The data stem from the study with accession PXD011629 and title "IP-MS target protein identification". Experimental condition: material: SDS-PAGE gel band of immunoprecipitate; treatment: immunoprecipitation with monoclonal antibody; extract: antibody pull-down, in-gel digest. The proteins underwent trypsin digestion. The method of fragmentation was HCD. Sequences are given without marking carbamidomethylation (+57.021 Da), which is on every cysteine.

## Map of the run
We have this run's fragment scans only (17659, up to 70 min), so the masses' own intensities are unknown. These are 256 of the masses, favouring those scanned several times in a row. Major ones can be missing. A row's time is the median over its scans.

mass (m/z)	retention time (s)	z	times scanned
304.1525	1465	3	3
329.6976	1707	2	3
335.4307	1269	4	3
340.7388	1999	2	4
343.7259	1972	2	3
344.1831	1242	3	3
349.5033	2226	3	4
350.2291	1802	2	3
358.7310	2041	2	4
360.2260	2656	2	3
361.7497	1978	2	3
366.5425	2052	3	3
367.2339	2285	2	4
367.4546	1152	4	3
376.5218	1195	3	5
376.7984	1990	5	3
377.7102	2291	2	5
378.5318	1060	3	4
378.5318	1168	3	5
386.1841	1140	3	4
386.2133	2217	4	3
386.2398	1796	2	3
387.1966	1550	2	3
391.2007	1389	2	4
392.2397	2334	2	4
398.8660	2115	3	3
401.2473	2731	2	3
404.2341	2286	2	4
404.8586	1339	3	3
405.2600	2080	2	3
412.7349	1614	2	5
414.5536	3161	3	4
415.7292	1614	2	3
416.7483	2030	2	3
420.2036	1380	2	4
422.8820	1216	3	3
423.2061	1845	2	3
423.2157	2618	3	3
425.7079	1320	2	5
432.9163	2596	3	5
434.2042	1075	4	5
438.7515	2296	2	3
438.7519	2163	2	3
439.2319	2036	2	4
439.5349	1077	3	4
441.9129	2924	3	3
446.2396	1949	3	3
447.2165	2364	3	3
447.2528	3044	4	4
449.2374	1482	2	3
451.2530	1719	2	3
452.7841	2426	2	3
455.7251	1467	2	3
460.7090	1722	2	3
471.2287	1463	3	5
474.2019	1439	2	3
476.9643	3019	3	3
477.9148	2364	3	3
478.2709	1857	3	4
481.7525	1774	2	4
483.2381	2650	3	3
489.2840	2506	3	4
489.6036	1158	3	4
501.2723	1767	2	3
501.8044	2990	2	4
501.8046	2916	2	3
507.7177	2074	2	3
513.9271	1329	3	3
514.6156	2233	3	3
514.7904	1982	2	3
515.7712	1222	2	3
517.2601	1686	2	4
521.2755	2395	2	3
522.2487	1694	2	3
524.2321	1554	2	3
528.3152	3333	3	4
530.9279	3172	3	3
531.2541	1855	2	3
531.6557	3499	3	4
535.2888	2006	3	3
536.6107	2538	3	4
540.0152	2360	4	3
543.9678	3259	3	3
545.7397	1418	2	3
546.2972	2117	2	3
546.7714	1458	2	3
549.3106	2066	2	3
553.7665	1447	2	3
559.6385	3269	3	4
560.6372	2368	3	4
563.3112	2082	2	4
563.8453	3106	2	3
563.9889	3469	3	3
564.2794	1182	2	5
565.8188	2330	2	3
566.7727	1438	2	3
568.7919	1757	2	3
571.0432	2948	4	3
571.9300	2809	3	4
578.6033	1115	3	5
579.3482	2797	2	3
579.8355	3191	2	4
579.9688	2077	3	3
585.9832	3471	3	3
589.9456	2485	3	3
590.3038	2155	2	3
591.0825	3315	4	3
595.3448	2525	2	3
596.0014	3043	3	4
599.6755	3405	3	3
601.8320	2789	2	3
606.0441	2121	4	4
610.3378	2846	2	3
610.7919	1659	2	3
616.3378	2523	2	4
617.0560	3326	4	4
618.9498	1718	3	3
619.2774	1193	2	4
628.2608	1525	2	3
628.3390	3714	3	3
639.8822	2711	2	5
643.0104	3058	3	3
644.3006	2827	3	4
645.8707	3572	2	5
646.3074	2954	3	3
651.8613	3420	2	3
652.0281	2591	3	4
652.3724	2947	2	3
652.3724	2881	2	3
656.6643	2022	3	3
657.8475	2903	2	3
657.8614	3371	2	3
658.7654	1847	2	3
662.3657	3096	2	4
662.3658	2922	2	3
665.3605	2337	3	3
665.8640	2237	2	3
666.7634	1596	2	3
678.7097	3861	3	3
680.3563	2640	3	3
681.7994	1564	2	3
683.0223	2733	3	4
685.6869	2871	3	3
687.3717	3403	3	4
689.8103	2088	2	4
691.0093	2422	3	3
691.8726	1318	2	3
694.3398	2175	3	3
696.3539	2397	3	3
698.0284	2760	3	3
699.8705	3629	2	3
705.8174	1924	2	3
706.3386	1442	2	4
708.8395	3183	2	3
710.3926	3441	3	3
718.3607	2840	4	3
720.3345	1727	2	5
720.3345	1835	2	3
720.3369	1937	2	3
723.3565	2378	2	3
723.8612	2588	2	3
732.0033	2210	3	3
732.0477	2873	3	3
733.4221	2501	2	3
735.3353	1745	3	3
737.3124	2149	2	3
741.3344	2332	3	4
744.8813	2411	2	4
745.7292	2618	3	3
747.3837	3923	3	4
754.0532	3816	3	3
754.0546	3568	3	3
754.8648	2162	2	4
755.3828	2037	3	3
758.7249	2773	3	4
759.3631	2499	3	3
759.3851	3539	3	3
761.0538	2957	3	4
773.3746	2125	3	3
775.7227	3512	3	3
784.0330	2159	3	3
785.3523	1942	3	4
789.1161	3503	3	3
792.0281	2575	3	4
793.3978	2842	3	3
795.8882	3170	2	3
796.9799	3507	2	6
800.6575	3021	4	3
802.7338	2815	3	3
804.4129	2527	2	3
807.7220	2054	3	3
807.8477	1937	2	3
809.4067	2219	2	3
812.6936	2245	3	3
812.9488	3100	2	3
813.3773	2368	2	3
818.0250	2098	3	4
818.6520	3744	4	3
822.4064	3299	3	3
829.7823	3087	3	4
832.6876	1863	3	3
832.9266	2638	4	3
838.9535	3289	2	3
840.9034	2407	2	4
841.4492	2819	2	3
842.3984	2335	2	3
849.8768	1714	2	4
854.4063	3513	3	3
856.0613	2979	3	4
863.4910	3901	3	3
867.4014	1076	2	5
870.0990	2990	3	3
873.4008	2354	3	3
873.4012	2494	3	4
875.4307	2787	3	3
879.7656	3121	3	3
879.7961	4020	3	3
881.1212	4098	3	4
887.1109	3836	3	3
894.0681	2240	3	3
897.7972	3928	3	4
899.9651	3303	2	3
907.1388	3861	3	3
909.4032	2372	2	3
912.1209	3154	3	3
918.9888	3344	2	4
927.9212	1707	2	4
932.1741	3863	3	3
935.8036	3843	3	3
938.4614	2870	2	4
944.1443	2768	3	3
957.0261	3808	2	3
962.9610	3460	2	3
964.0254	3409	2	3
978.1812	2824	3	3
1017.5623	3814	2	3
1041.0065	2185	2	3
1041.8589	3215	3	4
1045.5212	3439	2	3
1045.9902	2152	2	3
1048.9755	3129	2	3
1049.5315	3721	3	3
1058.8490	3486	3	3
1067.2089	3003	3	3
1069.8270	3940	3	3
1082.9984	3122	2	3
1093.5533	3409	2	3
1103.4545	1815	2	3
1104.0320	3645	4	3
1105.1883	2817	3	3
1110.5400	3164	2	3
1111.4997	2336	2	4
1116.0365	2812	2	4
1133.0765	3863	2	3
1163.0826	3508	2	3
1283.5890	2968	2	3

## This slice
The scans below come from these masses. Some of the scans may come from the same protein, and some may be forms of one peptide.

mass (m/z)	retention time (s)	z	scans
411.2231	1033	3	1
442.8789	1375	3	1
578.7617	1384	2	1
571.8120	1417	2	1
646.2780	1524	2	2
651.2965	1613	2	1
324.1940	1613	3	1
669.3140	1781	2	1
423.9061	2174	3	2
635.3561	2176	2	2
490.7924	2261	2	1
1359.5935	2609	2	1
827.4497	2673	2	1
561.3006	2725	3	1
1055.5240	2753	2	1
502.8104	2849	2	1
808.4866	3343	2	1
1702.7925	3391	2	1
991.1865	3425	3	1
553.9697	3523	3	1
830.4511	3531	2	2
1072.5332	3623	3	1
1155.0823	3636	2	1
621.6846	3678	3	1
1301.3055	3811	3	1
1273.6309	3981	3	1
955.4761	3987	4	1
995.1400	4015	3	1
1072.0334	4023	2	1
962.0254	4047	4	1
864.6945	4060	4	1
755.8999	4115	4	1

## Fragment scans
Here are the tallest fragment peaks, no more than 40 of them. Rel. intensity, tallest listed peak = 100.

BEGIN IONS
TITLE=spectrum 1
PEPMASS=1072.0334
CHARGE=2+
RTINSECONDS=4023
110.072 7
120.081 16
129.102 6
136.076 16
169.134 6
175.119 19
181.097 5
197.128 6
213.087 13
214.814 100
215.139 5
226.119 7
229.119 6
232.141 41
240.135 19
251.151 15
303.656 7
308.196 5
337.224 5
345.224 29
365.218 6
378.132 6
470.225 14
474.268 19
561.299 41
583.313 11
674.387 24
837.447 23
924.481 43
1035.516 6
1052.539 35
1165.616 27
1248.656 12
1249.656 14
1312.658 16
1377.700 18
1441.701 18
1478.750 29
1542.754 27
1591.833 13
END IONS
Top hit: ASVETLTEM[+15.9949]LQSYISEIGR
Chance of being right: 99%
From: Transcription initiation factor TFIID subunit 8 (TAF8, Q7Z7C8, Homo sapiens)
Identified fragments: y1 = 175.12, y2 = 232.14, y3 = 345.22, y4 = 474.27, y5 = 561.30, y6 = 674.39, y7 = 837.45, y8 = 924.48, y9 = 1052.54, y10 = 1165.62, y10++ = 583.31, y11 = 1312.66, y12 = 1441.70, y13 = 1542.75, y9-NH3 = 1035.52, y11-CH4SO = 1248.66, y12-CH4SO = 1377.70, y13-CH4SO = 1478.75, y14-CH4SO = 1591.83, b3-H2O = 240.14, b5-H2O = 470.23, internal TL-H2O = 197.13, internal TL = 215.14, internal VE = 229.12, internal TEM[+15.9949] = 378.13, imm Y = 136.08, y11-CH4SO iso1 = 1249.66

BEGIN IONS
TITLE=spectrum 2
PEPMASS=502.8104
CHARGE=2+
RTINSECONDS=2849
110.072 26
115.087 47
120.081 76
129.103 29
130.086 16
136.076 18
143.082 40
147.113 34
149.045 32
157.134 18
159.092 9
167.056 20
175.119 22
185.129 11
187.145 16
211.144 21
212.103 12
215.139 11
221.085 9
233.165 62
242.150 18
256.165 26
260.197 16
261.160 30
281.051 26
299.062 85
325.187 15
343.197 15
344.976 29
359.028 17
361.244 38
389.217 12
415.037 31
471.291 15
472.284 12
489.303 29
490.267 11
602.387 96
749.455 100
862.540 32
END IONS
Top hit: AALFLQTLK
Chance of being right: 99%
From: Splicing factor, suppressor of white-apricot homolog (SFSWAP, Q12872, Homo sapiens)
Identified fragments: y1 = 147.11, y2 = 260.20, y3 = 361.24, y4 = 489.30, y5 = 602.39, y6 = 749.46, y7 = 862.54, b2 = 143.08, b3 = 256.17, y1-H2O = 129.10, y1-NH3 = 130.09, y4-H2O = 471.29, a2 = 115.09, internal AL-CO = 157.13, internal AL = 185.13, internal TL-CO = 187.15, internal TL = 215.14, internal LF-CO = 233.17, internal LQ = 242.15, internal LF = 261.16, internal LQT-H2O = 325.19, internal LQT = 343.20, internal FLQ = 389.22, internal FLQT = 490.27, imm F = 120.08

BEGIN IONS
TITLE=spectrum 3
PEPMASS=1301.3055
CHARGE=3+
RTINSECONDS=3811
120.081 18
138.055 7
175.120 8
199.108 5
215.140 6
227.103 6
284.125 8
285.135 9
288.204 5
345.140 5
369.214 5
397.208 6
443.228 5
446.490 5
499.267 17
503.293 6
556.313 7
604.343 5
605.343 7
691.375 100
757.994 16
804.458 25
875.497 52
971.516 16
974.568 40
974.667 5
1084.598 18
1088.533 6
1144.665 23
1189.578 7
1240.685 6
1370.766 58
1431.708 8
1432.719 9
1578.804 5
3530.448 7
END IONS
Top hit: FHLTPLSYETLEYASGFASEQCPEGIVAISTNTLR
Chance of being right: 90%
From: Splicing factor 3B subunit 3 (sf3b3, Q1LVE8, Danio rerio)
Identified fragments: y1 = 175.12, y2 = 288.20, y4 = 503.29, y5 = 604.34, y6 = 691.38, y7 = 804.46, y8 = 875.50, y9 = 974.57, y11 = 1144.67, y13 = 1370.77, b2 = 285.14, b4 = 499.27, b9 = 1088.53, b10 = 1189.58, b12 = 1431.71, internal TP = 199.11, internal LT = 215.14, internal PE = 227.10, internal PEG = 284.13, internal SEQ = 345.14, internal PEGI = 397.21, imm F = 120.08, b12 iso1 = 1432.72

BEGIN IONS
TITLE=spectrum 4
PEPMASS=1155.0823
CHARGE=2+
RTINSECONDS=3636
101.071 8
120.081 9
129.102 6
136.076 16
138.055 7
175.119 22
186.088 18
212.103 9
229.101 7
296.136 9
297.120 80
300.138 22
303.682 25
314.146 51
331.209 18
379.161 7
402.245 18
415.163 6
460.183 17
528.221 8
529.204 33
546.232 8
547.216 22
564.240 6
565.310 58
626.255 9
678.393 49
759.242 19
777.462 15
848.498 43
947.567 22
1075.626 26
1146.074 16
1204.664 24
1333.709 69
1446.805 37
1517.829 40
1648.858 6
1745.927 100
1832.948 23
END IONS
Top hit: QGQYSPMAIEEQVAVIYAGVR
Chance of being right: 99%
From: ATP synthase F(1) complex subunit alpha, mitochondrial (ATP5F1A, P25705, Homo sapiens)
Identified fragments: y1 = 175.12, y3 = 331.21, y4 = 402.25, y5 = 565.31, y6 = 678.39, y7 = 777.46, y8 = 848.50, y9 = 947.57, y10 = 1075.63, y11 = 1204.66, y12 = 1333.71, y13 = 1446.81, y14 = 1517.83, y15 = 1648.86, y16 = 1745.93, y17 = 1832.95, b2 = 186.09, b3 = 314.15, b5 = 564.24, b3-H2O = 296.14, b3-NH3 = 297.12, b4-NH3 = 460.18, b5-H2O = 546.23, b5-NH3 = 547.22, a1 = 101.07, p-H2O++ = 1146.07, internal PM = 229.10, internal PMA = 300.14, internal QYS = 379.16, imm Y = 136.08

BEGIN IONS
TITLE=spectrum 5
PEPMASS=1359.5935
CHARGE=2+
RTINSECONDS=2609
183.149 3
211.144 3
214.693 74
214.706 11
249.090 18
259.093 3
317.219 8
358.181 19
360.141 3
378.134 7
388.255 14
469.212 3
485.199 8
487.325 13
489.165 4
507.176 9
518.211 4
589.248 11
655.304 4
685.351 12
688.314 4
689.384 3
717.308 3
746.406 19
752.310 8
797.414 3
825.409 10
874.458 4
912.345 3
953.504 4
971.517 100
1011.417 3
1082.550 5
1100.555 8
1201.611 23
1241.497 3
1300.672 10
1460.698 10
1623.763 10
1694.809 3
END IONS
Top hit: M[+15.9949]TEEPLM[+15.9949]CAYCVTEPGAGSDVAGIK
Chance of being right: 99%
From: Medium-chain specific acyl-CoA dehydrogenase, mitochondrial (ACADM, P11310, Homo sapiens)
Identified fragments: y3 = 317.22, y4 = 388.26, y5 = 487.33, y7 = 689.38, y8 = 746.41, y10 = 874.46, y11 = 971.52, y12 = 1100.56, y13 = 1201.61, y14 = 1300.67, y15 = 1460.70, y16 = 1623.76, y17 = 1694.81, b2 = 249.09, b3 = 378.13, b4 = 507.18, b6 = 717.31, y11-H2O = 953.50, y12-H2O = 1082.55, b4-H2O = 489.17, internal PL-CO = 183.15, internal PL = 211.14, internal EE = 259.09, internal PLM[+15.9949] = 358.18, internal TEE = 360.14, internal PGAGSD = 485.20, internal PLM[+15.9949]C = 518.21, internal PLM[+15.9949]CA = 589.25, internal PLM[+15.9949]CAY = 752.31

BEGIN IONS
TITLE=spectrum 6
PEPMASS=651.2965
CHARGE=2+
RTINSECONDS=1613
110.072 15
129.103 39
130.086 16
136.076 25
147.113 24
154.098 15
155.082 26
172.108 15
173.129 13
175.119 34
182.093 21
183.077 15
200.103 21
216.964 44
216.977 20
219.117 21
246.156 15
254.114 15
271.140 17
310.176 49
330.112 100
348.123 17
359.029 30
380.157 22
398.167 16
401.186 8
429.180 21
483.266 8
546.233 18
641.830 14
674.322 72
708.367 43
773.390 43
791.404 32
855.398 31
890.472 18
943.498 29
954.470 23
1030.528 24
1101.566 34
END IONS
Top hit: EAM[+15.9949]VM[+15.9949]ANNVYK
Chance of being right: 99%
From: Anaphase-promoting complex subunit 7 (ANAPC7, Q9UJX3, Homo sapiens)
Identified fragments: y1 = 147.11, y2 = 310.18, y6 = 708.37, y7 = 855.40, y8 = 954.47, b3 = 348.12, y1-H2O = 129.10, y1-NH3 = 130.09, y7-CH4SO = 791.40, y8-CH4SO = 890.47, b2-H2O = 183.08, b3-H2O = 330.11, b4-H2O = 429.18, imm Y = 136.08
Apparently also in the isolation window: QAASGLVGQENAR (2+, m/z 650.83): y1 = 175.12, b2 = 200.10, y2 = 246.16, b3 = 271.14, y6 = 674.32, y7 = 773.39, y9 = 943.50, y10 = 1030.53, y11 = 1101.57

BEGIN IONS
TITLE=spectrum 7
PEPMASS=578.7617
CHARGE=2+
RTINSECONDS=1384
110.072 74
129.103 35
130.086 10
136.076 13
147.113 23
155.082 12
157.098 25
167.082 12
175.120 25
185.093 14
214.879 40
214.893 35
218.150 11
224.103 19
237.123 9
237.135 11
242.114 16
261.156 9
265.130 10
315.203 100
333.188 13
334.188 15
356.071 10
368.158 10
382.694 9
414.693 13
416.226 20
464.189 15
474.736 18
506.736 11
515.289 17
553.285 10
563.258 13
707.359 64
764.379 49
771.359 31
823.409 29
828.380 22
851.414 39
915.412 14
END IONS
Top hit: SGPSGPGHM[+15.9949]ASR
Chance of being right: 80%
Other contenders: SGPSGP[+15.9949]GHMASR 20%
These differ only in where the modification sits.
From: Scaffold attachment factor B2 (SAFB2, Q14151, Homo sapiens)
Identified fragments for the leading candidate: y1 = 175.12, y3 = 333.19, y7 = 771.36, y8 = 828.38, y8++ = 414.69, y9 = 915.41, y10++ = 506.74, b3 = 242.11, y4-CH4SO = 416.23, y5-CH4SO = 553.29, y7-CH4SO = 707.36, y8-CH4SO = 764.38, y8-CH4SO++ = 382.69, y9-CH4SO = 851.41, y10-CH4SO++ = 474.74, b3-H2O = 224.10, b5-H2O = 368.16, imm H = 110.07

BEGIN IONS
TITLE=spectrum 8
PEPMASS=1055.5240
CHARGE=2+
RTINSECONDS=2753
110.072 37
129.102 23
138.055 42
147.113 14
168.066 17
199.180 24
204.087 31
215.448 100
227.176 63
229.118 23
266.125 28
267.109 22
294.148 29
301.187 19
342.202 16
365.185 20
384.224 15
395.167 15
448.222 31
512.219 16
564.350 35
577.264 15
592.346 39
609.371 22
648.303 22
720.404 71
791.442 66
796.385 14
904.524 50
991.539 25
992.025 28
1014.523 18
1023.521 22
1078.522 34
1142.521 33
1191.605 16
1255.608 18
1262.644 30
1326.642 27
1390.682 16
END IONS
Top hit: LLVEHQAISFMLAEM[+31.9898]AM[+15.9949]K
Chance of being right: 15%
Other contenders: LLVEHQAISFM[+15.9949]LAEM[+31.9898]AMK 10%; LLVEHQAISFM[+15.9949]LAEMAM[+31.9898]K 10%; something else 65%
These differ only in where the modification sits.
From: Medium-chain specific acyl-CoA dehydrogenase, mitochondrial (ACADM, P11310, Homo sapiens), if the peptide is right
Identified fragments for the leading candidate: y1 = 147.11, y2 = 294.15, y3 = 365.19, b2 = 227.18, b5 = 592.35, b6 = 720.40, b7 = 791.44, b8 = 904.52, y1-H2O = 129.10, y3-CH4SO = 301.19, y10-CH4SO = 1142.52, y11-CH4SO = 1255.61, y12-CH4SO = 1326.64, a2 = 199.18, a5 = 564.35, p-CH4SO++ = 1023.52, internal LVE = 342.20, internal EHQ = 395.17, imm H = 110.07

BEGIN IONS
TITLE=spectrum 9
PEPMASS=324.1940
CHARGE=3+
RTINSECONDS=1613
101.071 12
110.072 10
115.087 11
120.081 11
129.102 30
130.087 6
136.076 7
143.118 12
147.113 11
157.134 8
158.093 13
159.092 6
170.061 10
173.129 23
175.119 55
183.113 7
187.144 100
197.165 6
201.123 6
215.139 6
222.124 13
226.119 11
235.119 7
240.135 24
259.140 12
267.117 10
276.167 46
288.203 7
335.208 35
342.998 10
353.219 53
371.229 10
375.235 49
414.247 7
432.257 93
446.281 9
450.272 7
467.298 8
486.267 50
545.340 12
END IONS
Top hit: EKLPQVTR
Chance of being right: 99%
From: Actin-like protein 6A (ACTL6A, O96019, Homo sapiens)
Identified fragments: y1 = 175.12, y2 = 276.17, y3 = 375.24, b3 = 371.23, y1-NH3 = 158.09, y2-NH3 = 259.14, y4-NH3 = 486.27, b2-H2O = 240.14, b3-H2O = 353.22, b4-H2O = 450.27, internal KLPQ = 467.30, imm Q = 101.07

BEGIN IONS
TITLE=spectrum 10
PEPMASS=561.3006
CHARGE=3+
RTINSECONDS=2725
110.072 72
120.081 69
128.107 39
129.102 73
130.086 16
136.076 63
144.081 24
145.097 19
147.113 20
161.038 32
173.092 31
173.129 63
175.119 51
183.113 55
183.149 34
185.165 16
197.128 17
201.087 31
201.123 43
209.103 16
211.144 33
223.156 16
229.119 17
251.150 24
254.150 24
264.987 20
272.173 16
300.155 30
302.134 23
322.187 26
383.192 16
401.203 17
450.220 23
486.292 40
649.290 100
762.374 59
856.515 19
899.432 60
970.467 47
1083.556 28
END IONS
Top hit: VTAEVVLAHLGGGS[+27.9949]TSR
Chance of being right: 35%
Other contenders: VTAEVVLAHLGGGSTS[+27.9949]R 35%; VTAEVVLAHLGGGST[+27.9949]SR 15%
These differ only in where the modification sits.
From: Dolichyl-diphosphooligosaccharide--protein glycosyltransferase subunit 1 (RPN1, P04843, Homo sapiens)
Identified fragments for the leading candidate: y1 = 175.12, y7 = 649.29, y8 = 762.37, y9 = 899.43, y9++ = 450.22, y10 = 970.47, y11 = 1083.56, b2 = 201.12, b4 = 401.20, b2-H2O = 183.11, b3-H2O = 254.15, b4-H2O = 383.19, a2 = 173.13, internal TA-CO = 145.10, internal TA = 173.09, internal AE = 201.09, internal AH = 209.10, internal HL-CO = 223.16, internal EV = 229.12, internal HL = 251.15, internal AEV = 300.16, internal TAE = 302.13, internal LAH = 322.19, imm H = 110.07

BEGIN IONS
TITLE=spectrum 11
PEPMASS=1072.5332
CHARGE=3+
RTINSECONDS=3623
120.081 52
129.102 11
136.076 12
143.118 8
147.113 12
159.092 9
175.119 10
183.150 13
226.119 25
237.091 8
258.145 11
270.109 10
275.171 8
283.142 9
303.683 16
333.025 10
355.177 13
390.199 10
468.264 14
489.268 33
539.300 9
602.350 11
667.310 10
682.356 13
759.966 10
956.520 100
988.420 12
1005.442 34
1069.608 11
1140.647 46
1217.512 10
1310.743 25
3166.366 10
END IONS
Top hit: KNWEEFGNPDGPQATSFGIALPAWIVDQK
Chance of being right: 90%
From: Translocation protein SEC63 homolog (SEC63, Q9UGP8, Homo sapiens)
Identified fragments: y1 = 147.11, y2 = 275.17, y3 = 390.20, y4 = 489.27, y5 = 602.35, y8 = 956.52, y9 = 1069.61, y10 = 1140.65, y12 = 1310.74, b8 = 1005.44, b10 = 1217.51, y1-H2O = 129.10, y2-NH3 = 258.15, b2-NH3 = 226.12, b8-NH3 = 988.42, internal PDG = 270.11, internal GPQ = 283.14, internal PAW = 355.18, internal LPAW = 468.26, internal PAWIVD = 682.36, imm F = 120.08, imm W = 159.09

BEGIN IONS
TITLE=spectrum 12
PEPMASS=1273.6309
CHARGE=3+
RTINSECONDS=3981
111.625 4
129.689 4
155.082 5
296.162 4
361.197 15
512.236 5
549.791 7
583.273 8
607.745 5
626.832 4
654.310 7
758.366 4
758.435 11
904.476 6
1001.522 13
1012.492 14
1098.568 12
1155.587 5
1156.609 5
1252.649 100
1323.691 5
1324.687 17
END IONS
Top hit: LGQDALLDLSFAYM[+15.9949]PPTSEAASSLAPGPPPFGLEWR with an M+1 precursor
Chance of being right: 55%
Other contenders: something else 45%
From: Tapasin (TAPBP, O15533, Homo sapiens), if the peptide is right
Identified fragments: y2 = 361.20, y7 = 904.48, y8 = 1001.52, y9 = 1098.57, y9++ = 549.79, y10 = 1155.59, y11 = 1252.65, y11++ = 626.83, y12 = 1323.69, b11-NH3 = 1156.61, internal PG = 155.08, internal PPT = 296.16, internal PPTSE = 512.24, internal PPTSEA = 583.27, y12 iso1 = 1324.69

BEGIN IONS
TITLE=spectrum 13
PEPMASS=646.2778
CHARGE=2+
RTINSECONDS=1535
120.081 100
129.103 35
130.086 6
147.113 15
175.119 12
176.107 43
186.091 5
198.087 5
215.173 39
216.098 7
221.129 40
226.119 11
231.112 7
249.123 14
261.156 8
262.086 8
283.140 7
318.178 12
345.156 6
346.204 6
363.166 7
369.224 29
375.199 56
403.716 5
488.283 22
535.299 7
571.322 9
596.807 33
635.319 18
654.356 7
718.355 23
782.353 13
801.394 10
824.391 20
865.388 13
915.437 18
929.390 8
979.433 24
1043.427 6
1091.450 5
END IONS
Top hit: FTNM[+15.9949]MM[+31.9898]IGGNK
Chance of being right: 50%
Other contenders: FTNM[+15.9949]M[+31.9898]MIGGNK 40%
These differ only in where the modification sits.
From: Small ribosomal subunit protein uS7m (MRPS7, Q9Y2R9, Homo sapiens)
Identified fragments for the leading candidate: y1 = 147.11, y2 = 261.16, y3 = 318.18, y4 = 375.20, y5 = 488.28, y7 = 782.35, y8 = 929.39, y9 = 1043.43, b2 = 249.12, b3 = 363.17, y1-H2O = 129.10, y1-NH3 = 130.09, y8-CH4SO = 865.39, y9-CH4SO = 979.43, b2-H2O = 231.11, b3-H2O = 345.16, a2 = 221.13, internal TN-H2O = 198.09, internal TN = 216.10, internal NM[+15.9949] = 262.09, imm F = 120.08

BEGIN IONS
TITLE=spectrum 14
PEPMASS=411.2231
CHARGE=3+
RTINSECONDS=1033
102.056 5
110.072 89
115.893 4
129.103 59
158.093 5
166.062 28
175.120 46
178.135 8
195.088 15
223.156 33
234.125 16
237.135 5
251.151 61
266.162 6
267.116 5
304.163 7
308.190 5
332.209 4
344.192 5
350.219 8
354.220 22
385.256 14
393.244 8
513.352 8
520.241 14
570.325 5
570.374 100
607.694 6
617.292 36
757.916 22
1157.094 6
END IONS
Top hit: HLVHKPSEER
Chance of being right: 99%
From: Ribonucleoside-diphosphate reductase subunit M2 (RRM2, P31350, Homo sapiens)
Identified fragments: y1 = 175.12, y2 = 304.16, y4 = 520.24, y5 = 617.29, b2 = 251.15, b3 = 350.22, b5++ = 308.19, y1-NH3 = 158.09, b3-H2O = 332.21, a2 = 223.16, internal VH = 237.14, internal HK = 266.16, imm E = 102.06, imm H = 110.07

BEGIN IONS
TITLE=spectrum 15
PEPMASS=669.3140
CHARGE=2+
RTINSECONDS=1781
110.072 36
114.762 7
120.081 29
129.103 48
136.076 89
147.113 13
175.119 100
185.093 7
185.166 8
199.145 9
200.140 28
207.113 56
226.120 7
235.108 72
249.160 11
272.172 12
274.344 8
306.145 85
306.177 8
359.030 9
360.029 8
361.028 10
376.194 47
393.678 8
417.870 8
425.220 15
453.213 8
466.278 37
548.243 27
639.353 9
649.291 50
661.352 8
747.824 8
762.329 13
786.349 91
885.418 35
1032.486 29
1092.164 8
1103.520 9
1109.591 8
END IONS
Top hit: AYAFVHTGDNSR
Chance of being right: 99%
From: Anaphase-promoting complex subunit 7 (ANAPC7, Q9UJX3, Homo sapiens)
Identified fragments: y1 = 175.12, y3 = 376.19, y5 = 548.24, y6 = 649.29, y7 = 786.35, y7++ = 393.68, y8 = 885.42, y9 = 1032.49, y10 = 1103.52, b2 = 235.11, b3 = 306.15, b4 = 453.21, a2 = 207.11, a4 = 425.22, imm H = 110.07, imm F = 120.08, imm Y = 136.08

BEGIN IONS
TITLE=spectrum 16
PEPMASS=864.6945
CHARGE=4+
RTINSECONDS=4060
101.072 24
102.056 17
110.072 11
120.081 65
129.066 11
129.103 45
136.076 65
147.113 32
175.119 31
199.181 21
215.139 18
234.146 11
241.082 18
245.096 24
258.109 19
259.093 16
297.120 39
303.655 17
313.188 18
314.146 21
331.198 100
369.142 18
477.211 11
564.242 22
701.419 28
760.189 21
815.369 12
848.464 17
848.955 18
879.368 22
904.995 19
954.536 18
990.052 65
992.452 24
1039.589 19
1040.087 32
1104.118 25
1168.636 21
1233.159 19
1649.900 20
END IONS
Top hit: QGQYSPM[+15.9949]AIEEQVAVIYAGVRGYLDKLEPSK
Chance of being right: 90%
From: ATP synthase F(1) complex subunit alpha, mitochondrial (ATP5F1A, P25705, Homo sapiens)
Identified fragments: y1 = 147.11, y2 = 234.15, y3 = 331.20, y6 = 701.42, y15++ = 848.46, y16++ = 905.00, y17++ = 954.54, y18++ = 990.05, y19++ = 1039.59, b3 = 314.15, b4 = 477.21, b5 = 564.24, b8 = 879.37, b9 = 992.45, y1-H2O = 129.10, y3-H2O = 313.19, b3-NH3 = 297.12, b8-CH4SO = 815.37, a1 = 101.07, internal AG = 129.07, internal EE-H2O = 241.08, internal PM[+15.9949] = 245.10, internal EQ = 258.11, internal EE = 259.09, imm E = 102.06, imm Y = 136.08, y19++ iso1 = 1040.09

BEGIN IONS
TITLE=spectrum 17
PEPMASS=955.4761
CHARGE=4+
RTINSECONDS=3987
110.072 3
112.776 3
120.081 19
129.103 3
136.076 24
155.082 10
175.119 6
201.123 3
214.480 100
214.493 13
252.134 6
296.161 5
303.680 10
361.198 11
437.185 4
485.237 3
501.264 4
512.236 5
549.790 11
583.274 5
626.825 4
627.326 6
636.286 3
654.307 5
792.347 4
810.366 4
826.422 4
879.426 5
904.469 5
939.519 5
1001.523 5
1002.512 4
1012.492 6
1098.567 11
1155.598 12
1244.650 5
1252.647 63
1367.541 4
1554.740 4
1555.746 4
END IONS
Top hit: LGQDALLDLSFAYM[+15.9949]PPTSEAASSLAPGPPPFGLEWR with an M+1 precursor
Chance of being right: 90%
From: Tapasin (TAPBP, O15533, Homo sapiens)
Identified fragments: y1 = 175.12, y2 = 361.20, y7 = 904.47, y8 = 1001.52, y8++ = 501.26, y9 = 1098.57, y9++ = 549.79, y10 = 1155.60, y11 = 1252.65, y11++ = 626.83, b5 = 485.24, b8 = 826.42, b9 = 939.52, b12 = 1244.65, b14 = 1554.74, internal PG = 155.08, internal LS = 201.12, internal PGP = 252.13, internal PPT = 296.16, internal PPTSE = 512.24, internal PPTSEA = 583.27, imm F = 120.08, imm Y = 136.08, y11++ iso1 = 627.33, b14 iso1 = 1555.75

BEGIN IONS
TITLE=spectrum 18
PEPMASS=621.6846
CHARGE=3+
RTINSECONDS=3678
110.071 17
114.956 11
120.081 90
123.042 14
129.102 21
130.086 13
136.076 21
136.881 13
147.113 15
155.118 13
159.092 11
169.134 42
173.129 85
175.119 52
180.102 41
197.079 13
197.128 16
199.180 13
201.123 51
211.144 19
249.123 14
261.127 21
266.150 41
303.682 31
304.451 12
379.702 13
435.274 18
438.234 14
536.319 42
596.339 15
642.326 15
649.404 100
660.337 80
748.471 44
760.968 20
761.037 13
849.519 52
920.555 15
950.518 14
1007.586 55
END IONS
Top hit: LM[+15.9949]VTGAAPVSATVLTFLR
Chance of being right: 99%
From: Long-chain-fatty-acid--CoA ligase 1 (ACSL1, P33121, Homo sapiens)
Identified fragments: y1 = 175.12, y3 = 435.27, y4 = 536.32, y5 = 649.40, y6 = 748.47, y7 = 849.52, y8 = 920.56, y9 = 1007.59, b2 = 261.13, b7 = 660.34, b2-CH4SO = 197.13, b7-CH4SO = 596.34, b7-H2O = 642.33, internal VT-CO = 173.13, internal VT = 201.12, internal TF = 249.12, imm F = 120.08

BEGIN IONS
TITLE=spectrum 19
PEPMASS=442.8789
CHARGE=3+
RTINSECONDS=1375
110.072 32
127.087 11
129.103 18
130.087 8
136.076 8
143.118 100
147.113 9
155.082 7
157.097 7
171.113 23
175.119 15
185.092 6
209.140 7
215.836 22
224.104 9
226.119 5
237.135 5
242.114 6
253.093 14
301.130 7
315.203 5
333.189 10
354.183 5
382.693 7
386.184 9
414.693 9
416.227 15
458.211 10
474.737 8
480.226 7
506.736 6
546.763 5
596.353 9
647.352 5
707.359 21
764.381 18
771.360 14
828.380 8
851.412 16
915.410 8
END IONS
Top hit: GLSGPSGPGHM[+15.9949]ASR
Chance of being right: 99%
From: Scaffold attachment factor B2 (SAFB2, Q14151, Homo sapiens)
Identified fragments: y1 = 175.12, y3 = 333.19, y4 = 480.23, y7 = 771.36, y7++ = 386.18, y8 = 828.38, y8++ = 414.69, y9 = 915.41, y9++ = 458.21, y10++ = 506.74, b2 = 171.11, y4-CH4SO = 416.23, y7-CH4SO = 707.36, y7-CH4SO++ = 354.18, y8-CH4SO = 764.38, y8-CH4SO++ = 382.69, y9-CH4SO = 851.41, y10-CH4SO++ = 474.74, a2 = 143.12, internal GP-CO = 127.09, internal GP = 155.08, internal PS-CO = 157.10, internal PS = 185.09, internal SGP-H2O = 224.10, internal SGP = 242.11, imm H = 110.07

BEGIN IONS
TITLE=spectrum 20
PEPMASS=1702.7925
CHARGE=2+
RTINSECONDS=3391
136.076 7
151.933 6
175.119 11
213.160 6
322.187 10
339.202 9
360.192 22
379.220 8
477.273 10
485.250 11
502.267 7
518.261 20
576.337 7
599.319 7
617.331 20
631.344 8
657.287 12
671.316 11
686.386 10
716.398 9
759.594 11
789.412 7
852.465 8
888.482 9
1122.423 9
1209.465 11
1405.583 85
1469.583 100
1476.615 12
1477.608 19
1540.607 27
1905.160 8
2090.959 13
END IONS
Top hit: YTIVVSATASDAAPLQYLAPYSGCSM[+15.9949]GEYFR
Chance of being right: 90%
From: ATP synthase F(1) complex subunit alpha, mitochondrial (ATP5F1A, P25705, Homo sapiens)
Identified fragments: y1 = 175.12, y2 = 322.19, y3 = 485.25, y5 = 671.32, y9 = 1122.42, y10 = 1209.47, y12 = 1469.58, y13 = 1540.61, b4 = 477.27, b5 = 576.34, y12-CH4SO = 1405.58, y13-CH4SO = 1476.62, y18-CH4SO = 2090.96, b3-H2O = 360.19, b7-H2O = 716.40, b9-H2O = 888.48, internal IV = 213.16, internal PLQ = 339.20, internal PLQY = 502.27, internal PLQYLA = 686.39, imm Y = 136.08, y13-CH4SO iso1 = 1477.61

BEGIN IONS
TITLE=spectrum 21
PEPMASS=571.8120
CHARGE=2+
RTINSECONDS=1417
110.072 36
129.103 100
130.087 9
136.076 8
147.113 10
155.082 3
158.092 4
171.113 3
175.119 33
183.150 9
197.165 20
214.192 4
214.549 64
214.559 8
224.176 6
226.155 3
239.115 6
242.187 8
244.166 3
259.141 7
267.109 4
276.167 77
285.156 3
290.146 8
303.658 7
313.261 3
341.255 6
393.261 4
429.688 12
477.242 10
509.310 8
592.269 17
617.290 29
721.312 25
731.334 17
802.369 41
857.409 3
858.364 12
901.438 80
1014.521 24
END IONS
Top hit: KIVANPEDTR
Chance of being right: 99%
From: Small ribosomal subunit protein uS15m (MRPS15, P82914, Homo sapiens)
Identified fragments: y1 = 175.12, y2 = 276.17, y5 = 617.29, y6 = 731.33, y7 = 802.37, y8 = 901.44, y9 = 1014.52, b2 = 242.19, b3 = 341.26, y1-NH3 = 158.09, y2-NH3 = 259.14, b2-H2O = 224.18, b5-NH3 = 509.31, a2 = 214.19, a3 = 313.26, internal VA = 171.11, internal VAN = 285.16

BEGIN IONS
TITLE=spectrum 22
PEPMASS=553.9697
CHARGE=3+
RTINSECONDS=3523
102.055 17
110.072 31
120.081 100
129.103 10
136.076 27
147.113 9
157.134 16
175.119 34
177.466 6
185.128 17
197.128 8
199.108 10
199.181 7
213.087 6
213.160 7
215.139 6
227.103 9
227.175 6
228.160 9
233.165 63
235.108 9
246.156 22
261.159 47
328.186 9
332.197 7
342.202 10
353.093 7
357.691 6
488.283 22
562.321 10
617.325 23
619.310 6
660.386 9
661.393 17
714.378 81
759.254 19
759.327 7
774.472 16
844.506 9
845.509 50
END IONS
Top hit: ATSFLLALEPELEAR
Chance of being right: 90%
From: Dolichyl-diphosphooligosaccharide--protein glycosyltransferase subunit 1 (RPN1, P04843, Homo sapiens)
Identified fragments: y1 = 175.12, y2 = 246.16, y4 = 488.28, y5 = 617.33, y6 = 714.38, y6++ = 357.69, imm E = 102.06, imm F = 120.08

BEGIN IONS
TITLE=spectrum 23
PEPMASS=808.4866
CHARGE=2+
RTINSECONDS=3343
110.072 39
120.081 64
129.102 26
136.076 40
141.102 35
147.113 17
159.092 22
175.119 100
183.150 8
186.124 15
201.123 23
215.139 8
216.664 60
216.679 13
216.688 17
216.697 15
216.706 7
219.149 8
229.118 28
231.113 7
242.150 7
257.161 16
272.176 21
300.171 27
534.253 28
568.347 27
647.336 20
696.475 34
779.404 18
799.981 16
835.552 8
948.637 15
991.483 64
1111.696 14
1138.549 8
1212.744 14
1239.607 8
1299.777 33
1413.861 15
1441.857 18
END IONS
Top hit: LWSTYLRPLLVVR
Chance of being right: 90%
From: Glutaminyl-peptide cyclotransferase-like protein (QPCTL, Q9NXS2, Homo sapiens)
Identified fragments: y1 = 175.12, y6 = 696.48, b2 = 300.17, b12 = 1441.86, y2-NH3 = 257.16, y7-NH3 = 835.55, y8-NH3 = 948.64, y9-NH3 = 1111.70, y10-NH3 = 1212.74, y11-NH3 = 1299.78, a2 = 272.18, a12 = 1413.86, p-NH3++ = 799.98, imm Y = 136.08, imm W = 159.09

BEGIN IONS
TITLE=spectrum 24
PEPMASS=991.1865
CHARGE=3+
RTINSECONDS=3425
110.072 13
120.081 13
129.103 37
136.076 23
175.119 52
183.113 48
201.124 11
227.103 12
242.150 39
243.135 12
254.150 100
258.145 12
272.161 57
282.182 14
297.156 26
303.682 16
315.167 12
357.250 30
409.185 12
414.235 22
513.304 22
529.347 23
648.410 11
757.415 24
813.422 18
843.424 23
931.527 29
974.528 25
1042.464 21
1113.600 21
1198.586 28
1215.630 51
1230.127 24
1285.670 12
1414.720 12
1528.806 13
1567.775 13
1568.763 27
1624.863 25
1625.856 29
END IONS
Top hit: ISALQSAGVVVSM[+15.9949]SPAQ[+0.9840]LGTTIYKEFEK
Chance of being right: 65%
Other contenders: ISALQSAGVVVSM[+15.9949]SPAQLGTTIYKEFEK with an M+1 precursor 20%; something else 15%
Either deamidation, or the instrument picked a heavier isotope.
From: Succinate--CoA ligase [ADP/GDP-forming] subunit alpha, mitochondrial (SUCLG1, P53597, Homo sapiens)
Identified fragments for the leading candidate: y6 = 843.42, y10 = 1215.63, y13 = 1528.81, y14 = 1625.86, y14++ = 813.42, y23++ = 1230.13, b2 = 201.12, b3 = 272.16, b5 = 513.30, y1-H2O = 129.10, y2-H2O = 258.15, b2-H2O = 183.11, b3-H2O = 254.15, internal LQ = 242.15, internal Q[+0.9840]L = 243.14, internal SAGV = 315.17, imm F = 120.08, imm Y = 136.08

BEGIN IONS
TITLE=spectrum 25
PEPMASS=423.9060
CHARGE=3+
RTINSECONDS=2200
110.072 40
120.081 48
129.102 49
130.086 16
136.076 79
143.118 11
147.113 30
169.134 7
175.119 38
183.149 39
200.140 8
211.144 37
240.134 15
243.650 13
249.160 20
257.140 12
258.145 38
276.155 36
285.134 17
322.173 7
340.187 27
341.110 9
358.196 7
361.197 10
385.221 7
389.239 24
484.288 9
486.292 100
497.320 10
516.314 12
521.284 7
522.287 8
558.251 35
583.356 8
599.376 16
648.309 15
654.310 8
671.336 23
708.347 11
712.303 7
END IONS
Top hit: AKENDLLPLEK
Chance of being right: 99%
From: Splicing factor, suppressor of white-apricot homolog (SFSWAP, Q12872, Homo sapiens)
Identified fragments: y1 = 147.11, y2 = 276.16, y3 = 389.24, y4 = 486.29, y4++ = 243.65, y5 = 599.38, b2 = 200.14, b5 = 558.25, b6 = 671.34, y1-H2O = 129.10, y1-NH3 = 130.09, y2-H2O = 258.15, b6-NH3 = 654.31, internal PLE = 340.19

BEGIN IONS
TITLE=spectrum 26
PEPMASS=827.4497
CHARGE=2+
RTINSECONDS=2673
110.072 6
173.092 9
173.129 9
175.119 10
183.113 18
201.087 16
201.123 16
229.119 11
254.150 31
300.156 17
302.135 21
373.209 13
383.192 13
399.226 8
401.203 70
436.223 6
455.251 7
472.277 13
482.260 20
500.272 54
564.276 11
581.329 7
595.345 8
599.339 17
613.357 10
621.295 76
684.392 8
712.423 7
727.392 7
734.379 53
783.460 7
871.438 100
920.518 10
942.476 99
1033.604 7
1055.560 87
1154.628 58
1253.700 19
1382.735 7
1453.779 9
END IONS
Top hit: VTAEVVLAHLGGGSTSR
Chance of being right: 99%
From: Dolichyl-diphosphooligosaccharide--protein glycosyltransferase subunit 1 (RPN1, P04843, Homo sapiens)
Identified fragments: y1 = 175.12, y6 = 564.28, y7 = 621.30, y8 = 734.38, y9 = 871.44, y9++ = 436.22, y10 = 942.48, y11 = 1055.56, y12 = 1154.63, y13 = 1253.70, y14 = 1382.74, y15 = 1453.78, y15++ = 727.39, b2 = 201.12, b4 = 401.20, b5 = 500.27, b6 = 599.34, b7 = 712.42, b8 = 783.46, b9 = 920.52, b10 = 1033.60, b2-H2O = 183.11, b3-H2O = 254.15, b4-H2O = 383.19, b5-H2O = 482.26, b6-H2O = 581.33, a2 = 173.13, a4 = 373.21, a5 = 472.28, internal TA = 173.09, internal AE = 201.09, internal EV = 229.12, internal AEV = 300.16, internal TAE = 302.14, internal AEVV = 399.23, imm H = 110.07

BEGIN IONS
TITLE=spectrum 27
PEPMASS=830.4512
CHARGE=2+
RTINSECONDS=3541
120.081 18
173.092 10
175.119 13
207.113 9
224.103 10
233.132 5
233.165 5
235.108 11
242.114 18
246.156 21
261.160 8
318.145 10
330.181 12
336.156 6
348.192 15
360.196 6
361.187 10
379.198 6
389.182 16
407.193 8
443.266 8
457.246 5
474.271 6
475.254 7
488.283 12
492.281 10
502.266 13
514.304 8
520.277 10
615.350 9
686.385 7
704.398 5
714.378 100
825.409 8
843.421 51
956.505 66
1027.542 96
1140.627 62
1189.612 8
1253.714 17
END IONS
Same neutral mass as scan 22, at another charge and at about the same time. The peaks in common include scan 22's y1, y2, y4 and y6.
Top hit: ATSFLLALEPELEAR
Chance of being right: 99%
From: Dolichyl-diphosphooligosaccharide--protein glycosyltransferase subunit 1 (RPN1, P04843, Homo sapiens)
Identified fragments: y1 = 175.12, y2 = 246.16, y4 = 488.28, y6 = 714.38, y7 = 843.42, y8 = 956.51, y9 = 1027.54, y10 = 1140.63, y11 = 1253.71, b2 = 173.09, b4 = 407.19, b5 = 520.28, b7 = 704.40, y7-H2O = 825.41, b3-H2O = 242.11, b4-H2O = 389.18, b5-H2O = 502.27, b6-H2O = 615.35, b7-H2O = 686.39, a4 = 379.20, a5 = 492.28, internal SF-CO = 207.11, internal FL-CO = 233.17, internal SF = 235.11, internal FL = 261.16, internal TSF-H2O = 318.15, internal SFL-H2O = 330.18, internal TSF = 336.16, internal SFL = 348.19, imm F = 120.08

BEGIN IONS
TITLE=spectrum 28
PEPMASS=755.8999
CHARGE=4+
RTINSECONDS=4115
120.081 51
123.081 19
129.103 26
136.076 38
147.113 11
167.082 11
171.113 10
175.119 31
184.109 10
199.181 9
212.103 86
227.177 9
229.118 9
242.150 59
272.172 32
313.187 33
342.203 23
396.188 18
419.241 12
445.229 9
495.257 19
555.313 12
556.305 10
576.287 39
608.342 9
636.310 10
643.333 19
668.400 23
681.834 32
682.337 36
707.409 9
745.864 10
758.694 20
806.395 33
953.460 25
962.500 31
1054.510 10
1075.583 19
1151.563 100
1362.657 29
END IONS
Top hit: IQAIELFM[+15.9949]LLDLLGAPNPTFYSHFPR with an M+1 precursor
Chance of being right: 99%
From: Glutaminyl-peptide cyclotransferase-like protein (QPCTL, Q9NXS2, Homo sapiens)
Identified fragments: y1 = 175.12, y2 = 272.17, y3 = 419.24, y4 = 556.31, y5 = 643.33, y6 = 806.40, y7 = 953.46, y8 = 1054.51, y9 = 1151.56, y9++ = 576.29, y11 = 1362.66, y11++ = 681.83, y13++ = 745.86, b2 = 242.15, b3 = 313.19, b5 = 555.31, b6 = 668.40, b8 = 962.50, b9 = 1075.58, internal LG = 171.11, internal PN-CO = 184.11, internal LL-CO = 199.18, internal PN = 212.10, internal LL = 227.18, internal LD = 229.12, internal LLD = 342.20, imm F = 120.08, imm Y = 136.08, y11++ iso1 = 682.34

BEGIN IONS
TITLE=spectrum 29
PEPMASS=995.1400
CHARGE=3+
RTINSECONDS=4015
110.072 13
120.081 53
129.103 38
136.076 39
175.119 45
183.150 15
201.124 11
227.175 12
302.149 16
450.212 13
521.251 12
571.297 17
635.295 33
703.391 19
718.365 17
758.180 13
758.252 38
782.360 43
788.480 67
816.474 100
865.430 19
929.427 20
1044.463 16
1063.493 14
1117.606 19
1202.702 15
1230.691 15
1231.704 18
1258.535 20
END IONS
Top hit: RLYVGNIPFGITEESMMDFFNAQM[+15.9949]R with an M+1 precursor
Chance of being right: 90%
From: Splicing factor U2AF subunit (u2af2a, Q4KMI5, Danio rerio)
Identified fragments: y1 = 175.12, y3 = 450.21, y4 = 521.25, y5 = 635.30, y6 = 782.36, y7 = 929.43, y8 = 1044.46, b6 = 703.39, b7 = 816.47, b10 = 1117.61, b11 = 1230.69, y5-CH4SO = 571.30, y6-CH4SO = 718.37, y7-CH4SO = 865.43, a7 = 788.48, a11 = 1202.70, internal PFG = 302.15, imm F = 120.08, imm Y = 136.08, b11 iso1 = 1231.70

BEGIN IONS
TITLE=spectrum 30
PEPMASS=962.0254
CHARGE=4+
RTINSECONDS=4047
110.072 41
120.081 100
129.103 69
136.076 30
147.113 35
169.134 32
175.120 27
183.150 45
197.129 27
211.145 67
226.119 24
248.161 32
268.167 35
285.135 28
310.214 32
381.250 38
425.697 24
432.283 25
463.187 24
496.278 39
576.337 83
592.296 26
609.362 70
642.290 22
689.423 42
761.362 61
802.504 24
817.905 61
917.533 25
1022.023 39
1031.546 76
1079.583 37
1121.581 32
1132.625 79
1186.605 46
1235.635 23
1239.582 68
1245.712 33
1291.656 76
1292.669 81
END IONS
Top hit: LPVALDPGAKISVIVETVYTHVLHPYPTQITQSEK with an M+1 precursor
Chance of being right: 90%
From: Dolichyl-diphosphooligosaccharide--protein glycosyltransferase subunit 1 (RPN1, P04843, Homo sapiens)
Identified fragments: y1 = 147.11, y5 = 592.30, y9 = 1031.55, y11 = 1291.66, y19++ = 1121.58, y21++ = 1235.64, b2 = 211.15, b3 = 310.21, b4 = 381.25, b6 = 609.36, y1-H2O = 129.10, a2 = 183.15, internal PGA = 226.12, internal PVA = 268.17, internal PVALD = 496.28, imm H = 110.07, imm Y = 136.08, y11 iso1 = 1292.67

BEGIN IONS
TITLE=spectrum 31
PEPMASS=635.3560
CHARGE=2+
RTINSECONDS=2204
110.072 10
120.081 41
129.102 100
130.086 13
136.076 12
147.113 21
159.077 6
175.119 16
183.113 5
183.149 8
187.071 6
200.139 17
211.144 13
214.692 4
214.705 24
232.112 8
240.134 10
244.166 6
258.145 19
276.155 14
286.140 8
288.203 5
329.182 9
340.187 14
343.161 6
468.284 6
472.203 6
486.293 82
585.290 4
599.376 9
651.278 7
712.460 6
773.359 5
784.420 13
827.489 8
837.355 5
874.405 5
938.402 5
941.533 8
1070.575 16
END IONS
Same neutral mass as scan 25, in a different charge state and at about the same time. Shared peaks include that scan's b2, y1, y2, y4 and y5.
Top hit: AKENDLLPLEK
Chance of being right: 99%
From: Splicing factor, suppressor of white-apricot homolog (SFSWAP, Q12872, Homo sapiens)
Identified fragments: y1 = 147.11, y2 = 276.16, y4 = 486.29, y5 = 599.38, y6 = 712.46, y7 = 827.49, y8 = 941.53, y9 = 1070.58, b2 = 200.14, b3 = 329.18, b7 = 784.42, y1-H2O = 129.10, y1-NH3 = 130.09, y2-H2O = 258.15, y4-H2O = 468.28, b2-NH3 = 183.11, internal LP-CO = 183.15, internal LP = 211.14, internal PLE = 340.19, internal NDL = 343.16, internal ENDL = 472.20

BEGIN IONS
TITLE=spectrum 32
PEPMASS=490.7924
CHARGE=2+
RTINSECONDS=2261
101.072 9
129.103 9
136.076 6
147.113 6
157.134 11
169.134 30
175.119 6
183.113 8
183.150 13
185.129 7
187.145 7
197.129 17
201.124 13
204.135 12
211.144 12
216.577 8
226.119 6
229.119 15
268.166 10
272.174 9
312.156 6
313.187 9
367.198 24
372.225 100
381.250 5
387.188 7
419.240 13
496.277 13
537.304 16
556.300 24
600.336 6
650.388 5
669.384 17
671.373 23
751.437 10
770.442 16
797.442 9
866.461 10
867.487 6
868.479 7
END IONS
Top hit: LPVALDPGAK
Chance of being right: 99%
From: Dolichyl-diphosphooligosaccharide--protein glycosyltransferase subunit 1 (RPN1, P04843, Homo sapiens)
Identified fragments: y1 = 147.11, y4 = 372.23, y6 = 600.34, y7 = 671.37, y8 = 770.44, y9 = 867.49, b2 = 211.14, b4 = 381.25, y1-H2O = 129.10, y2-NH3 = 201.12, a2 = 183.15, internal PGA = 226.12, internal PVA = 268.17, internal PVALD = 496.28

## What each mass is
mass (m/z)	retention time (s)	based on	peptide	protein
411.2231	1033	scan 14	HLVHKPSEER	RRM2
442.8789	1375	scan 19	GLSGPSGPGHM[+15.9949]ASR	SAFB2
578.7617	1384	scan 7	SGPSGPGHM[+15.9949]ASR (site uncertain)	SAFB2
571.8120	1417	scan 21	KIVANPEDTR	MRPS15
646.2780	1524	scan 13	FTNM[+15.9949]MM[+31.9898]IGGNK (site uncertain)	MRPS7
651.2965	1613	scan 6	EAM[+15.9949]VM[+15.9949]ANNVYK	ANAPC7
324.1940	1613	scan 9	EKLPQVTR	ACTL6A
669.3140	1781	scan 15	AYAFVHTGDNSR	ANAPC7
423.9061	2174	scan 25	AKENDLLPLEK	SFSWAP
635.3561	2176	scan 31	AKENDLLPLEK	SFSWAP
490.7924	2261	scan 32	LPVALDPGAK	RPN1
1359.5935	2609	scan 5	M[+15.9949]TEEPLM[+15.9949]CAYCVTEPGAGSDVAGIK	ACADM
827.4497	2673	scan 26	VTAEVVLAHLGGGSTSR	RPN1
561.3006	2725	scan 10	VTAEVVLAHLGGGS[+27.9949]TSR (site uncertain)	RPN1
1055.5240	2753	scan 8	LLVEHQAISFMLAEM[+31.9898]AM[+15.9949]K (only a guess)	ACADM, if the peptide is right
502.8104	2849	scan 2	AALFLQTLK	SFSWAP
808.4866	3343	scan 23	LWSTYLRPLLVVR	QPCTL
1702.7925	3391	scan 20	YTIVVSATASDAAPLQYLAPYSGCSM[+15.9949]GEYFR	ATP5F1A
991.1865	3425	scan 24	ISALQSAGVVVSM[+15.9949]SPAQ[+0.9840]LGTTIYKEFEK (uncertain)	SUCLG1
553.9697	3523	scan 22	ATSFLLALEPELEAR	RPN1
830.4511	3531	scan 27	ATSFLLALEPELEAR	RPN1
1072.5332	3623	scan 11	KNWEEFGNPDGPQATSFGIALPAWIVDQK	SEC63
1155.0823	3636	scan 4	QGQYSPMAIEEQVAVIYAGVR	ATP5F1A
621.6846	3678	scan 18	LM[+15.9949]VTGAAPVSATVLTFLR	ACSL1
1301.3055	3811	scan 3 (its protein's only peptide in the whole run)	FHLTPLSYETLEYASGFASEQCPEGIVAISTNTLR	sf3b3 (rests on one peptide)
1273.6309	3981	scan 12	LGQDALLDLSFAYM[+15.9949]PPTSEAASSLAPGPPPFGLEWR with an M+1 precursor (uncertain)	TAPBP, if the peptide is right
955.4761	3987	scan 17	LGQDALLDLSFAYM[+15.9949]PPTSEAASSLAPGPPPFGLEWR with an M+1 precursor	TAPBP
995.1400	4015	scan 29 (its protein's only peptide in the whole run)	RLYVGNIPFGITEESMMDFFNAQM[+15.9949]R with an M+1 precursor	u2af2a (rests on one peptide)
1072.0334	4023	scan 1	ASVETLTEM[+15.9949]LQSYISEIGR	TAF8
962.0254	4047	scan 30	LPVALDPGAKISVIVETVYTHVLHPYPTQITQSEK with an M+1 precursor	RPN1
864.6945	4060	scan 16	QGQYSPM[+15.9949]AIEEQVAVIYAGVRGYLDKLEPSK	ATP5F1A
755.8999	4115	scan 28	IQAIELFM[+15.9949]LLDLLGAPNPTFYSHFPR with an M+1 precursor	QPCTL

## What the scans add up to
- Scans 2, 25 and 31: 2 peptides of Splicing factor, suppressor of white-apricot homolog (SFSWAP, Q12872, Homo sapiens). These scans cover residues 585-595 and 687-695 of its 951 residues.
- Scans 4, 16 and 20: 3 peptides of ATP synthase F(1) complex subunit alpha, mitochondrial (ATP5F1A, P25705, Homo sapiens). These scans cover residues 271-301 and 473-503 of its 553 residues.
- Scans 6 and 15: 2 peptides of Anaphase-promoting complex subunit 7 (ANAPC7, Q9UJX3, Homo sapiens). These scans cover residues 208-219 and 391-401 of its 565 residues.
- Scans 7 and 19: 2 peptides of Scaffold attachment factor B2 (SAFB2, Q14151, Homo sapiens). These scans cover residues 884-897 of its 953 residues.
- Scans 10, 22, 26, 27, 30 and 32: 4 peptides of Dolichyl-diphosphooligosaccharide--protein glycosyltransferase subunit 1 (RPN1, P04843, Homo sapiens). These scans cover residues 49-80 and 117-151 of its 607 residues.
- Scans 23 and 28: 2 peptides of Glutaminyl-peptide cyclotransferase-like protein (QPCTL, Q9NXS2, Homo sapiens). These scans cover residues 93-105 and 259-284 of its 382 residues.